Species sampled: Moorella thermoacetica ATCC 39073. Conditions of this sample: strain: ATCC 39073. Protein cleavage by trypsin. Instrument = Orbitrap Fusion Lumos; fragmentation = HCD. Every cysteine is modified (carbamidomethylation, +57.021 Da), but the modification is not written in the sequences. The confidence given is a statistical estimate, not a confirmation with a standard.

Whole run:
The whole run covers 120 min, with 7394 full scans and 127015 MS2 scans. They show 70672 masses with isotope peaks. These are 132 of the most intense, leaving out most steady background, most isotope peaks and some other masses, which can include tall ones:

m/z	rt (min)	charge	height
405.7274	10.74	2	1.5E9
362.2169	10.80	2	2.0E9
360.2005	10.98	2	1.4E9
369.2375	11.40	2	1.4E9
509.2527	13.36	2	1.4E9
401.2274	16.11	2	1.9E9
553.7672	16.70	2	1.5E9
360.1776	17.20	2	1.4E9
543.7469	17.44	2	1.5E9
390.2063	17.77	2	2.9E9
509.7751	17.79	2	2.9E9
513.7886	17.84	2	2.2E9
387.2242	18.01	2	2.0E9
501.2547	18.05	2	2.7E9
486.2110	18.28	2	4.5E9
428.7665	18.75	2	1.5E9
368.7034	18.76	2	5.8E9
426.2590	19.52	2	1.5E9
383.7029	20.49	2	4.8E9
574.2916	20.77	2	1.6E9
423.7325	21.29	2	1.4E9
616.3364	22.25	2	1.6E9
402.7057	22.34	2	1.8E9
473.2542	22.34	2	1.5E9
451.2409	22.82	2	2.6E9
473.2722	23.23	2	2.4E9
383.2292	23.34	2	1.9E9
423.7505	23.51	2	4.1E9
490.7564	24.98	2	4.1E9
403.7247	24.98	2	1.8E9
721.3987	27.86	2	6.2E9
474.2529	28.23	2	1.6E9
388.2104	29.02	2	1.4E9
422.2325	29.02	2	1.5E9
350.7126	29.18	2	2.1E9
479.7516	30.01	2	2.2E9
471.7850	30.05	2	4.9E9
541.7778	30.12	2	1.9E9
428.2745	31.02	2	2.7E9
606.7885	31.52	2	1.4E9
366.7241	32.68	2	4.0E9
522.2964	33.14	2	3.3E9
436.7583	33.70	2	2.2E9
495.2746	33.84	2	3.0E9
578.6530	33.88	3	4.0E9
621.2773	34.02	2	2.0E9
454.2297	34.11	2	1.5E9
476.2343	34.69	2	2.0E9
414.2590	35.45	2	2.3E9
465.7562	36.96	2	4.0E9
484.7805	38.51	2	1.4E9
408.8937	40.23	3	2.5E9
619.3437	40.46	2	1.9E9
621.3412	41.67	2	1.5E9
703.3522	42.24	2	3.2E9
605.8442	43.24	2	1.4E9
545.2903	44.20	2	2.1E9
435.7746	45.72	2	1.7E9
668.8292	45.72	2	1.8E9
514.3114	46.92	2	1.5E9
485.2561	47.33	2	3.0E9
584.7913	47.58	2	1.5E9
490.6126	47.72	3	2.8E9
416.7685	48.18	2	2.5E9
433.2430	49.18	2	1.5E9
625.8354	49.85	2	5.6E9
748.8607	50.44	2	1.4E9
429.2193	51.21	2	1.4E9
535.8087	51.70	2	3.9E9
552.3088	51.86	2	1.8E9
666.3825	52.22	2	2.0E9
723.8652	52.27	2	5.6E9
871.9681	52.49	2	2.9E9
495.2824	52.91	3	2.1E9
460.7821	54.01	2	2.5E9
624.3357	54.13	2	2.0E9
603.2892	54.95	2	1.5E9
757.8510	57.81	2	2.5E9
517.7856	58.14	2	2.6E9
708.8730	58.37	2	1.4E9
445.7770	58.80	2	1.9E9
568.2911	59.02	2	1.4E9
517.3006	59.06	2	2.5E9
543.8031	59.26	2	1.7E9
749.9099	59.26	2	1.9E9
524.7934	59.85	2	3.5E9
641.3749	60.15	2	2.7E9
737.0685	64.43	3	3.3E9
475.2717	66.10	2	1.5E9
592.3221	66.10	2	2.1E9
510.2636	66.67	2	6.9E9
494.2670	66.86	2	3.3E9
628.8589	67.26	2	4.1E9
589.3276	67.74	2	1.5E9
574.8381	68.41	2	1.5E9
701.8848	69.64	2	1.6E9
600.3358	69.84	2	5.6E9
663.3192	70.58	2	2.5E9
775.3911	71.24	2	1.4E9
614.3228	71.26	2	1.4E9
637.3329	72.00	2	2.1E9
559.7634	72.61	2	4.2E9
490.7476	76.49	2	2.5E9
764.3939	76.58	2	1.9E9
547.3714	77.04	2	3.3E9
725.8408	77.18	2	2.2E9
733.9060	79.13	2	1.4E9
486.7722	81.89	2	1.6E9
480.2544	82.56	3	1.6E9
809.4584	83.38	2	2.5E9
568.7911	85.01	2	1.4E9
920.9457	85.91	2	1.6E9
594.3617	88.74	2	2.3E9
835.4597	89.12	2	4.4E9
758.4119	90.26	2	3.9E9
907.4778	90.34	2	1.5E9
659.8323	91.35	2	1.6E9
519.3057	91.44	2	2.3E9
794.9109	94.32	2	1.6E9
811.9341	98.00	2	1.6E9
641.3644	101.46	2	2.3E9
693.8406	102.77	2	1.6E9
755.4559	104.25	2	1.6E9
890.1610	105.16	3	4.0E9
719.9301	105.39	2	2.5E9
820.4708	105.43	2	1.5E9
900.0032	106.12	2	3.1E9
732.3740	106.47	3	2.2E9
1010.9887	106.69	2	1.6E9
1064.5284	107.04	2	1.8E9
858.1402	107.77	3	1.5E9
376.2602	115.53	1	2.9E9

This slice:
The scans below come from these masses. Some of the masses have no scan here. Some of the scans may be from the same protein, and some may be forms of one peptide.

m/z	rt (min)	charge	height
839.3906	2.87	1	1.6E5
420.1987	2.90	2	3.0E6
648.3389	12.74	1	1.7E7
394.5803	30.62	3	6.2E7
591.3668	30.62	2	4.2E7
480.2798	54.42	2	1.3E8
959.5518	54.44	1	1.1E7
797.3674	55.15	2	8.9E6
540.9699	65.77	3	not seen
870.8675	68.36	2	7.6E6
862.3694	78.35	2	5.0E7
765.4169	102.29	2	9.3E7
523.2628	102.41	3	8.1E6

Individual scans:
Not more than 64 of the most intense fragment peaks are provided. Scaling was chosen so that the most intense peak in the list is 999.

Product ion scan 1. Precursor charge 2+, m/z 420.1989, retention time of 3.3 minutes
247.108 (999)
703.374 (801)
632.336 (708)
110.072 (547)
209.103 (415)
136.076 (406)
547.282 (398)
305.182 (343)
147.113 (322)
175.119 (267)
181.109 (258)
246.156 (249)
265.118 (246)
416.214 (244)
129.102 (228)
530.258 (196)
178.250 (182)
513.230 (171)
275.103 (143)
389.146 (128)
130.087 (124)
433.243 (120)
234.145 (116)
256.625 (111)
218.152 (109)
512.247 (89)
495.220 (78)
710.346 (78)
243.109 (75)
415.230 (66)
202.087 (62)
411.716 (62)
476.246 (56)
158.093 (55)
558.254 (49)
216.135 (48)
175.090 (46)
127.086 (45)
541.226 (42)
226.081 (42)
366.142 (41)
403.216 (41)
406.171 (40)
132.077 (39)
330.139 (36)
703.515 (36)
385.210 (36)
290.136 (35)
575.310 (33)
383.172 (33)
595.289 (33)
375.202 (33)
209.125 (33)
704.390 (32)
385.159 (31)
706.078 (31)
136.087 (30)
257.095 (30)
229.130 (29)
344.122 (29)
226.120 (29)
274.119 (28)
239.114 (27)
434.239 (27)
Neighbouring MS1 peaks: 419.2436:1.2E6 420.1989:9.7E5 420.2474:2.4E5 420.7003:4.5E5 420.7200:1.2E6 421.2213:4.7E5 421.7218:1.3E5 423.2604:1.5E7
Top hit: EYNQSAK 99%
Source protein: Cysteine-rich domain-containing protein (Moth_0810, Q2RKB1)
Identified fragments: 129.102 -> y1-18; 130.087 -> y1-17; 136.076 -> imm Y; 147.113 -> y1; 218.152 -> y2; 265.118 -> a2; 275.103 -> b2-18; 305.182 -> y3; 330.139 -> int. NQS; 389.146 -> b3-18; 406.171 -> int. YNQ; 415.230 -> y4-18; 416.214 -> y4-17; 433.243 -> y4; 530.258 -> y5-17; 547.282 -> y5; 710.346 -> y6
Further peaks fit a co-eluting peptide: HAGVTEAR (2+), giving 175.119 -> y1; 209.103 -> b2; 246.156 -> y2; 375.202 -> y3; 476.246 -> y4; 632.336 -> y6; 703.374 -> y7

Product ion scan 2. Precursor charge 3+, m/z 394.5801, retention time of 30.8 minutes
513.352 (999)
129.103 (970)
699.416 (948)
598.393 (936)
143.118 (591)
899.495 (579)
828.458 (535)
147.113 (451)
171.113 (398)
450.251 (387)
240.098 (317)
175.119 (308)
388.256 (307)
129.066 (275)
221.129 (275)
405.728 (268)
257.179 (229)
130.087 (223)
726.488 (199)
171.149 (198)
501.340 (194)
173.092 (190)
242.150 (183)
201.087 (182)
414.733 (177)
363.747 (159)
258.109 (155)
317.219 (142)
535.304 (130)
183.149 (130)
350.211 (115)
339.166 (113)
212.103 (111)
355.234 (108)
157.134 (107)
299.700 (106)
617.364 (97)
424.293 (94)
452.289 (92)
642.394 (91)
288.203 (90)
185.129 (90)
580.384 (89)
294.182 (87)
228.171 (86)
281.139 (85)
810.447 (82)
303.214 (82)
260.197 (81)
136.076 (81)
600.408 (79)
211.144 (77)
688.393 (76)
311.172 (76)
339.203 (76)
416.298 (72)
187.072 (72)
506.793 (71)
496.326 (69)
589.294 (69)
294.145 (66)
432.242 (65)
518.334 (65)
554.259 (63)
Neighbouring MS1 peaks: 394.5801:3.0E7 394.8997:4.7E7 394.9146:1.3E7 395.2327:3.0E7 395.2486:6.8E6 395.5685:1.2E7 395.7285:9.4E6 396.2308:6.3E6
Top hit: EQVVKPLAGLK 99%
Source protein: Cysteine-rich domain-containing protein (Moth_0810, Q2RKB1)
Identified fragments: 129.103 -> y1-18; 130.087 -> y1-17; 147.113 -> y1; 240.098 -> b2-18; 242.150 -> int. LAG; 258.109 -> b2; 260.197 -> y2; 299.700 -> y6(2+); 317.219 -> y3; 339.166 -> b3-18; 339.203 -> int. PLAG; 355.234 -> y7-17(2+); 363.747 -> y7(2+); 388.256 -> y4; 424.293 -> int. VVKP; 452.289 -> int. PLAGL; 501.340 -> y5; 518.334 -> y10-17(2+); 598.393 -> y6; 726.488 -> y7

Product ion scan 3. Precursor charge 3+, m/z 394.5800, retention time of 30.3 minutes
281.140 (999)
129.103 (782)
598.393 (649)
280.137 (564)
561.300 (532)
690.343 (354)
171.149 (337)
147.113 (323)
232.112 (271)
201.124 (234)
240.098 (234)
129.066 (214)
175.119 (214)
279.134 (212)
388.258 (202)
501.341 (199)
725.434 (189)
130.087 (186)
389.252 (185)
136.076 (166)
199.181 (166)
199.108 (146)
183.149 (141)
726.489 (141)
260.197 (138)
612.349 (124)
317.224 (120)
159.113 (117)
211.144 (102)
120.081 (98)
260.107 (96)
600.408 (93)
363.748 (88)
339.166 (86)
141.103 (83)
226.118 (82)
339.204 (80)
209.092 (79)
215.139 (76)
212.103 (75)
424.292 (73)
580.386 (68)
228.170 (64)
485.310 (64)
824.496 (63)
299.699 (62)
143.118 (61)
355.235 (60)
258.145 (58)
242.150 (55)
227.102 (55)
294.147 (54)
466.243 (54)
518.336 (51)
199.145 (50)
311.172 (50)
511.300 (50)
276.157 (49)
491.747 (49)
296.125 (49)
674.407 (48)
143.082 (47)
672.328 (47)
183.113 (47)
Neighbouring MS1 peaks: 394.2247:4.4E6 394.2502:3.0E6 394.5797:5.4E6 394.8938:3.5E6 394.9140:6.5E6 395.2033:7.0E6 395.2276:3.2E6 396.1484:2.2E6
The same precursor as scan 2 and at about the same time. Recurring here: scan 2's y1, y2, y4, y5, y6, y6(2+), y7 and y7(2+).
Top hit: EQVVKPLAGLK 99%
Source protein: Cysteine-rich domain-containing protein (Moth_0810, Q2RKB1)
Identified fragments: 129.103 -> y1-18; 130.087 -> y1-17; 147.113 -> y1; 159.113 -> y3(2+); 240.098 -> b2-18; 242.150 -> int. LAG; 260.197 -> y2; 299.699 -> y6(2+); 339.166 -> b3-18; 339.204 -> int. PLAG; 355.235 -> y7-17(2+); 363.748 -> y7(2+); 388.258 -> y4; 424.292 -> int. VVKP; 501.341 -> y5; 518.336 -> y10-17(2+); 598.393 -> y6; 726.489 -> y7
Further peaks fit a co-eluting peptide: VVCVLTGHGLK (3+), giving 199.145 -> b2; 511.300 -> y5; 612.349 -> y6; 725.434 -> y7; 824.496 -> y8

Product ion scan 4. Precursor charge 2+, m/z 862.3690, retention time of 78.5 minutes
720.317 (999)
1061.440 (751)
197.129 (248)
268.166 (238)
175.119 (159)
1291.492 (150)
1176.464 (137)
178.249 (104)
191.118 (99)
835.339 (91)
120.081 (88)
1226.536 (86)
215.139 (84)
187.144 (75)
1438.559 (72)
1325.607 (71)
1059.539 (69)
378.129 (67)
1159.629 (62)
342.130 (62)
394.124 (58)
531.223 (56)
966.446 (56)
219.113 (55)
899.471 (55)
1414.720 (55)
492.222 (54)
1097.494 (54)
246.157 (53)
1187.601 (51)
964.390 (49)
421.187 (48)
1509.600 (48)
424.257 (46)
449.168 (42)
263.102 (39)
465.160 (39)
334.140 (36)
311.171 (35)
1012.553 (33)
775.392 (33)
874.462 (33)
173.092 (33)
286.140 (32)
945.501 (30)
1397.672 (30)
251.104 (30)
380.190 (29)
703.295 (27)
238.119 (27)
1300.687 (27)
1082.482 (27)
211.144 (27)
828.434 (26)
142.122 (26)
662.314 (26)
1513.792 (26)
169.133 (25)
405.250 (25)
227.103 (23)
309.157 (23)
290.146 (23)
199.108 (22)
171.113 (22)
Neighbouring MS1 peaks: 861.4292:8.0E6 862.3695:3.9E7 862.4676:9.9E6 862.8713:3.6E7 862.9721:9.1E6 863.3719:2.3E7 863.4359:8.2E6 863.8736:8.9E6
Top hit: LTAFDDPEDPMAMDR 99%
Source protein: Cysteine-rich domain-containing protein (Moth_0810, Q2RKB1)
Identified fragments: 120.081 -> imm F; 173.092 -> int. TA; 175.119 -> y1; 187.144 -> a2; 191.118 -> int. AF-28; 197.129 -> b2-18; 199.108 -> int. PE-28; 215.139 -> b2; 219.113 -> int. AF; 227.103 -> int. PE; 263.102 -> int. FD; 268.166 -> b3-18; 290.146 -> y2; 334.140 -> int. AFD; 342.130 -> int. DPE; 378.129 -> int. FDD; 421.187 -> y3; 449.168 -> int. AFDD; 492.222 -> y4; 531.223 -> y9(2+); 703.295 -> y6-17; 720.317 -> y6; 835.339 -> y7; 964.390 -> y8; 1061.440 -> y9; 1176.464 -> y10; 1291.492 -> y11; 1438.559 -> y12; 1509.600 -> y13
Further peaks fit a co-eluting peptide: IPVNLQNAVIATEDAR (2+), giving 211.144 -> b2; 246.157 -> y2; 424.257 -> b4; 662.314 -> y6; 775.392 -> y7; 874.462 -> y8; 945.501 -> y9; 1059.539 -> y10; 1187.601 -> y11; 1300.687 -> y12; 1513.792 -> y14

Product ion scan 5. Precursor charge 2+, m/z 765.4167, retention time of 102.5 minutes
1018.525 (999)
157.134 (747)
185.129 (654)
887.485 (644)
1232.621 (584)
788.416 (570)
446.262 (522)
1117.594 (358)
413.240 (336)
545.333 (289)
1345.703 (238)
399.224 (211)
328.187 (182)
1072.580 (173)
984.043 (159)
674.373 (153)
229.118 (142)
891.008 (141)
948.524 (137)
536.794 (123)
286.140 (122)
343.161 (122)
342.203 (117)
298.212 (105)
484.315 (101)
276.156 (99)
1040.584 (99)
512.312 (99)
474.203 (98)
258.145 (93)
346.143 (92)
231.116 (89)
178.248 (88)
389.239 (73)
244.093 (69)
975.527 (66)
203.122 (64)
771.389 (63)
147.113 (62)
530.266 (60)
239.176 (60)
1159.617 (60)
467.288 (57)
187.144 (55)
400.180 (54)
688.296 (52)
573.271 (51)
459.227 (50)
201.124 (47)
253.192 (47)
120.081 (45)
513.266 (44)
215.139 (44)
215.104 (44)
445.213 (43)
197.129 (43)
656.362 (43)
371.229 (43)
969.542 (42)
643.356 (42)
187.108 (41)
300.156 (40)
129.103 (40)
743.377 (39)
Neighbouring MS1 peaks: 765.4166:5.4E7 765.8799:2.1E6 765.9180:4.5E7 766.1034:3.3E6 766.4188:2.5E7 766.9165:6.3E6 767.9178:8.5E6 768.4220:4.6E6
Top hit: ALLDVMVNEVGLEK 99%
Source protein: Cysteine-rich domain-containing protein (Moth_0810, Q2RKB1)
Identified fragments: 129.103 -> y1-18; 147.113 -> y1; 157.134 -> a2; 185.129 -> b2; 187.108 -> int. DV-28; 201.124 -> int. LD-28; 203.122 -> int. VM-28; 215.104 -> int. DV; 229.118 -> int. LD; 231.116 -> int. VM; 244.093 -> int. NE; 258.145 -> y2-18; 276.156 -> y2; 286.140 -> int. EVG; 298.212 -> b3; 300.156 -> int. GLE; 328.187 -> int. LDV; 342.203 -> int. LLD; 343.161 -> int. VNE; 346.143 -> int. DVM; 371.229 -> y3-18; 389.239 -> y3; 399.224 -> int. EVGL; 400.180 -> int. NEVG; 413.240 -> b4; 445.213 -> int. DVMV; 446.262 -> y4; 459.227 -> int. LDVM; 474.203 -> int. MVNE; 484.315 -> a5; 512.312 -> b5; 545.333 -> y5; 643.356 -> b6; 656.362 -> y6-18; 674.373 -> y6; 771.389 -> y7-17; 788.416 -> y7; 887.485 -> y8; 1018.525 -> y9; 1117.594 -> y10; 1232.621 -> y11; 1345.703 -> y12

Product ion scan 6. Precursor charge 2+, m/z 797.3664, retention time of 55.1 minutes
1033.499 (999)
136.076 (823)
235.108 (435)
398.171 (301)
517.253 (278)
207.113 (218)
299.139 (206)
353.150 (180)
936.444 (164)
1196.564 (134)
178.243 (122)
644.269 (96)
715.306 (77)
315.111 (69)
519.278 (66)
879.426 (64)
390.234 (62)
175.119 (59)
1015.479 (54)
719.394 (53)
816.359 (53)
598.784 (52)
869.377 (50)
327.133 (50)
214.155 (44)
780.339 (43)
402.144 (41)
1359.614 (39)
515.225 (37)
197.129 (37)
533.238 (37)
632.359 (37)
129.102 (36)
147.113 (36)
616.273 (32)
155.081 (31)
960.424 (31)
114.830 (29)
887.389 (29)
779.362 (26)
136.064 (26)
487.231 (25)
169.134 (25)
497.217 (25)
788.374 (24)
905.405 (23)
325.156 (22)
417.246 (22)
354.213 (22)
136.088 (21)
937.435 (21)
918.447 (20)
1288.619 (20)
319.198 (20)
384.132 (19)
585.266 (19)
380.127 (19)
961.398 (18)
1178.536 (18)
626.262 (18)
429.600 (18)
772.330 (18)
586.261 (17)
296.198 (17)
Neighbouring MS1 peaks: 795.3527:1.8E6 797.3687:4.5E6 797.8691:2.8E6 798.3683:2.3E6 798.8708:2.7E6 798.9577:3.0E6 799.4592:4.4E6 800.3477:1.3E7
Top hit: YAYYPGCSLEATAK 99%
Source protein: Cysteine-rich domain-containing protein (Moth_0810, Q2RKB1)
Identified fragments: 129.102 -> y1-18; 136.076 -> imm Y; 147.113 -> y1; 155.081 -> int. PG; 207.113 -> a2; 235.108 -> b2; 299.139 -> int. YY-28; 315.111 -> int. PGC; 319.198 -> y3; 327.133 -> int. YY; 390.234 -> y4; 398.171 -> b3; 402.144 -> int. PGCS; 515.225 -> int. PGCSL; 517.253 -> y10(2+); 519.278 -> y5; 598.784 -> y11(2+); 632.359 -> y6; 644.269 -> int. PGCSLE; 715.306 -> b6; 719.394 -> y7; 879.426 -> y8; 936.444 -> y9; 1015.479 -> y10-18; 1033.499 -> y10; 1196.564 -> y11; 1359.614 -> y12

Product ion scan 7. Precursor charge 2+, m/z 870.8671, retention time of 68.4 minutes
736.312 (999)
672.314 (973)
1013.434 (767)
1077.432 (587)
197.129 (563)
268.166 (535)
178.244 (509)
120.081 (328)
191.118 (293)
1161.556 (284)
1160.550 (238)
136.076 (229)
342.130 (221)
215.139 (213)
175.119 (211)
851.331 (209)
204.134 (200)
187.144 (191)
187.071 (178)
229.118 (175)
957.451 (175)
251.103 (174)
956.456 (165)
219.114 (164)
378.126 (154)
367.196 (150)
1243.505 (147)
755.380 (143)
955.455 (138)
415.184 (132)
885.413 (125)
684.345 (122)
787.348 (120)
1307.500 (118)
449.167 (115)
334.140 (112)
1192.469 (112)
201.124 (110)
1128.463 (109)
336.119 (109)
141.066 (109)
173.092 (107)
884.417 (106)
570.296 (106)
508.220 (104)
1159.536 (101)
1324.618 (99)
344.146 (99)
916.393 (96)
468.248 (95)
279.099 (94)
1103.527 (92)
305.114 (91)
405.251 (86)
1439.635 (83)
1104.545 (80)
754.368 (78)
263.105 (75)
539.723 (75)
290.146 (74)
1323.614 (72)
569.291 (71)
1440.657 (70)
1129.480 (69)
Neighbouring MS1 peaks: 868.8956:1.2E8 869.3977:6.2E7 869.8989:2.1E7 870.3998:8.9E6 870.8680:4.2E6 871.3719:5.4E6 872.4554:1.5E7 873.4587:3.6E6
Top hit: LTAFDDPEDPMAM[Oxidation]DR at M+1 95%; LTAFDDPEDPM[Oxidation]AMDR at M+1 5%
Source protein: Cysteine-rich domain-containing protein (Moth_0810, Q2RKB1)
Identified fragments under the best match: 120.081 -> imm F; 175.119 -> y1; 187.144 -> a2; 197.129 -> b2-18; 215.139 -> b2; 268.166 -> b3-18; 290.146 -> y2; 334.140 -> int. AFD; 342.130 -> int. DPE; 378.126 -> int. FDD; 449.167 -> int. AFDD; 508.220 -> y4; 672.314 -> y6-64; 736.312 -> y6; 851.331 -> y7; 1013.434 -> y9-64; 1077.432 -> y9; 1128.463 -> y10-64; 1192.469 -> y10; 1307.500 -> y11

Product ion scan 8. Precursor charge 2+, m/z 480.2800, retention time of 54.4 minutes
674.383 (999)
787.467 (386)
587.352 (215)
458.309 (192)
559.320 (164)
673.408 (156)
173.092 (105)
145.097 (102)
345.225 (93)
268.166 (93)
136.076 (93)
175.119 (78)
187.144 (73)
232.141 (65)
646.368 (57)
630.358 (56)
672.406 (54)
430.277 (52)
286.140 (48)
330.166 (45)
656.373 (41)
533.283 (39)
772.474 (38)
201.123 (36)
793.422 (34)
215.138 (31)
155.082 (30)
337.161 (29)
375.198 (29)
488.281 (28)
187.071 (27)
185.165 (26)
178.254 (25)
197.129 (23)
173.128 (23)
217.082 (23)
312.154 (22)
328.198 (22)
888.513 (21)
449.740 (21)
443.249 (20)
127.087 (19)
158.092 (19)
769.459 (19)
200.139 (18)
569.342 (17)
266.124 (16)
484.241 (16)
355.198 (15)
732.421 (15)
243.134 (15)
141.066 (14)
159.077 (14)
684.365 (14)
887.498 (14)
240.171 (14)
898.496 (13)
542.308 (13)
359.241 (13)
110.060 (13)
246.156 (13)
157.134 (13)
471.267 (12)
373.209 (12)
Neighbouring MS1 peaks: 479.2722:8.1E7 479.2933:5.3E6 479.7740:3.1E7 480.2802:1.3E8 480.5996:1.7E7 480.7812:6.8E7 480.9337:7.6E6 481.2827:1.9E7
Top hit: ATISEIIGR 99%
Source protein: Cysteine-rich domain-containing protein (Moth_0810, Q2RKB1)
Identified fragments: 145.097 -> a2; 155.082 -> b2-18; 158.092 -> y1-17; 173.092 -> b2; 173.128 -> int. IS-28; 175.119 -> y1; 187.144 -> int. TI-28; 197.129 -> int. TI-18; 201.123 -> int. IS; 215.138 -> int. TI; 217.082 -> int. SE; 232.141 -> y2; 243.134 -> int. EI; 268.166 -> b3-18; 312.154 -> int. ISE-18; 328.198 -> y3-17; 330.166 -> int. ISE; 345.225 -> y3; 355.198 -> b4-18; 373.209 -> b4; 443.249 -> int. ISEI; 458.309 -> y4; 484.241 -> b5-18; 569.342 -> y5-18; 587.352 -> y5; 656.373 -> y6-18; 674.383 -> y6; 769.459 -> y7-18; 787.467 -> y7; 888.513 -> y8
Further peaks fit a co-eluting peptide: GHAAPVLYAALAER (3+), giving 266.124 -> b3; 337.161 -> b4; 375.198 -> y3; 488.281 -> y4; 533.283 -> b6; 559.320 -> y5; 630.358 -> y6; 646.368 -> b7; 793.422 -> y7

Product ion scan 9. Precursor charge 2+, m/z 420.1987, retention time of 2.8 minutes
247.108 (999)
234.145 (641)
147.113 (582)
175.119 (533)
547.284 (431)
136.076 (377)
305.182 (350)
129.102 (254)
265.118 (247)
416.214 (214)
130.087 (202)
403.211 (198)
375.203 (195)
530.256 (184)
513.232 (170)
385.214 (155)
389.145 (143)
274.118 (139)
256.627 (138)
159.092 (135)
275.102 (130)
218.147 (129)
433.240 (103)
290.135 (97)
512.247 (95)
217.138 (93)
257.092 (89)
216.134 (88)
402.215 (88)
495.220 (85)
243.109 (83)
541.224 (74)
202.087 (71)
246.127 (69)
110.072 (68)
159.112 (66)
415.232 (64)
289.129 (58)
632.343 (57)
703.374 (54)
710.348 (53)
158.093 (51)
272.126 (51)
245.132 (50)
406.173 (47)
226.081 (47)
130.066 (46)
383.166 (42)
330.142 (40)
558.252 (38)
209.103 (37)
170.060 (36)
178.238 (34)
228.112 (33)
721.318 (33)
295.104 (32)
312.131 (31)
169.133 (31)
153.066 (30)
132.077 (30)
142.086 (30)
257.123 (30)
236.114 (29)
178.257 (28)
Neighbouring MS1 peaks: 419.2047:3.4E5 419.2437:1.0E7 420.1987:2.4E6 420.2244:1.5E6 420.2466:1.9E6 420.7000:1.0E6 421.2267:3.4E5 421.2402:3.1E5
The same precursor as scan 1 and at about the same time. The peaks in common include scan 1's y1, y2, y3, y4, y5 and y6.
Top hit: EYNQSAK 99%
Source protein: Cysteine-rich domain-containing protein (Moth_0810, Q2RKB1)
Identified fragments: 129.102 -> y1-18; 130.087 -> y1-17; 136.076 -> imm Y; 147.113 -> y1; 218.147 -> y2; 265.118 -> a2; 275.102 -> b2-18; 305.182 -> y3; 312.131 -> int. NQS-18; 330.142 -> int. NQS; 389.145 -> b3-18; 406.173 -> int. YNQ; 415.232 -> y4-18; 416.214 -> y4-17; 433.240 -> y4; 530.256 -> y5-17; 547.284 -> y5; 710.348 -> y6

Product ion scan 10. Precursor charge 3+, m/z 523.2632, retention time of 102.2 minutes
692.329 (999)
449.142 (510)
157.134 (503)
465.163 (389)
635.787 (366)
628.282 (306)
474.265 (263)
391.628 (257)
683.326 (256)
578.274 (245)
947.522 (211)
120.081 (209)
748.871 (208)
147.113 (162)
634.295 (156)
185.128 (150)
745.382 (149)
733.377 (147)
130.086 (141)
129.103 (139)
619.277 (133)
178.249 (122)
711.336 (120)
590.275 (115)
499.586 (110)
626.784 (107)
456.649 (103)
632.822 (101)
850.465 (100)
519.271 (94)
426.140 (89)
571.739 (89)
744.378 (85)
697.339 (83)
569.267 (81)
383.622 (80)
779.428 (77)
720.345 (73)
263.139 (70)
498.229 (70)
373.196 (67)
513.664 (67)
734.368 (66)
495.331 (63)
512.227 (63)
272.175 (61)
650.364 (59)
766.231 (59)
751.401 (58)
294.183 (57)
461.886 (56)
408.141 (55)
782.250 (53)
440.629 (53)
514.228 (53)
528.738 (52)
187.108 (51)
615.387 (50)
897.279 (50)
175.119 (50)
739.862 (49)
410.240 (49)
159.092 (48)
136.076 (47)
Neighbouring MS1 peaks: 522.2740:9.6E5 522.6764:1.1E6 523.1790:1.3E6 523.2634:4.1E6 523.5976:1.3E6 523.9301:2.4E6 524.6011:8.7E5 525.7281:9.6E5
Top hit: ALLDVMVNEVGLEK and a calcium ion in place of two protons (+37.947 Da), position not fixed by the fragments 40%
Source protein: Cysteine-rich domain-containing protein (Moth_0810, Q2RKB1), if the peptide is right
Identified fragments: 129.103 -> y1-18; 130.086 -> y1-17; 147.113 -> y1; 157.134 -> a2; 185.128 -> b2; 461.886 -> y12(3+); 499.586 -> y13(3+); 528.738 -> y9(2+); 569.267 -> y10-18(2+); 578.274 -> y10(2+); 626.784 -> y11-18(2+); 635.787 -> y11(2+); 683.326 -> y12-18(2+); 692.329 -> y12(2+); 739.862 -> y13-18(2+); 748.871 -> y13(2+)

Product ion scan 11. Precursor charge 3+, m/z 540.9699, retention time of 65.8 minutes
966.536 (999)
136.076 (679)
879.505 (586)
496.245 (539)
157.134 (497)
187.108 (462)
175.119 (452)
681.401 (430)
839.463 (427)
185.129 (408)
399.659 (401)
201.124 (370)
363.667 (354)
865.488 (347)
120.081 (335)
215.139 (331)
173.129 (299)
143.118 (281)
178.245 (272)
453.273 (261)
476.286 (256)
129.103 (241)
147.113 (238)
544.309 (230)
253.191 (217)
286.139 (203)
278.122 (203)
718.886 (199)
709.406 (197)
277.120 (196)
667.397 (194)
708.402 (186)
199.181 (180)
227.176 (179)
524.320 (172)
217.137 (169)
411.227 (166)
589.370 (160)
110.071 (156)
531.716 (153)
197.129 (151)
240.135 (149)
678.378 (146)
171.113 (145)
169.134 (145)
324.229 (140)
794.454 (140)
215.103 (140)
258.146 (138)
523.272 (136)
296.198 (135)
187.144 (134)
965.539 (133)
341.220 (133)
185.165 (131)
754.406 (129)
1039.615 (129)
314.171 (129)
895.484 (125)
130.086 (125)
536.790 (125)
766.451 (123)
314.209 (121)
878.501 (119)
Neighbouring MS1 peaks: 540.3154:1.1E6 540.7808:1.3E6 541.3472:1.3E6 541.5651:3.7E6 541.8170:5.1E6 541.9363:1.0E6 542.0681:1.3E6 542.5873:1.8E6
Top hit: LAAYYGCLLVRPPK 90%
Source protein: Cysteine-rich domain-containing protein (Moth_0810, Q2RKB1)
Identified fragments: 129.103 -> y1-18; 130.086 -> y1-17; 136.076 -> imm Y; 147.113 -> y1; 157.134 -> a2; 171.113 -> y3(2+); 185.129 -> b2; 341.220 -> y3; 718.886 -> y12(2+); 754.406 -> y13(2+); 1039.615 -> y9

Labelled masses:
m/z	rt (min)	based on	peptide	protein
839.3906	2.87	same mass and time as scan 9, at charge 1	EYNQSAK	Cysteine-rich domain-containing protein (Q2RKB1)
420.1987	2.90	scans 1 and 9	EYNQSAK	Cysteine-rich domain-containing protein (Q2RKB1)
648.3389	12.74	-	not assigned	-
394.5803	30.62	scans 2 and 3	EQVVKPLAGLK	Cysteine-rich domain-containing protein (Q2RKB1)
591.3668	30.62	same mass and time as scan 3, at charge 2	EQVVKPLAGLK	Cysteine-rich domain-containing protein (Q2RKB1)
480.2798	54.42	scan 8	ATISEIIGR	Cysteine-rich domain-containing protein (Q2RKB1)
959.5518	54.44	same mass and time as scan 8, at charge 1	ATISEIIGR	Cysteine-rich domain-containing protein (Q2RKB1)
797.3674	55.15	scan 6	YAYYPGCSLEATAK	Cysteine-rich domain-containing protein (Q2RKB1)
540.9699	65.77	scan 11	LAAYYGCLLVRPPK	Cysteine-rich domain-containing protein (Q2RKB1)
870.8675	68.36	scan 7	LTAFDDPEDPMAM[Oxidation]DR at M+1 (site uncertain)	Cysteine-rich domain-containing protein (Q2RKB1)
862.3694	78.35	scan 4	LTAFDDPEDPMAMDR	Cysteine-rich domain-containing protein (Q2RKB1)
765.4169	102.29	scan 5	ALLDVMVNEVGLEK	Cysteine-rich domain-containing protein (Q2RKB1)
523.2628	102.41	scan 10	ALLDVMVNEVGLEK + a calcium ion in place of two protons (+37.947 Da) (site open) (only a guess)	Cysteine-rich domain-containing protein (Q2RKB1), if the peptide is right

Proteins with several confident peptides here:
- Scans 1, 2, 3, 4, 5, 6, 7, 8, 9 and 11: 7 peptides of Cysteine-rich domain-containing protein (Moth_0810, Q2RKB1). These scans cover residues 3-23, 99-107, 117-130 and 133-172 of its 299 residues. Scan 10 may belong here too.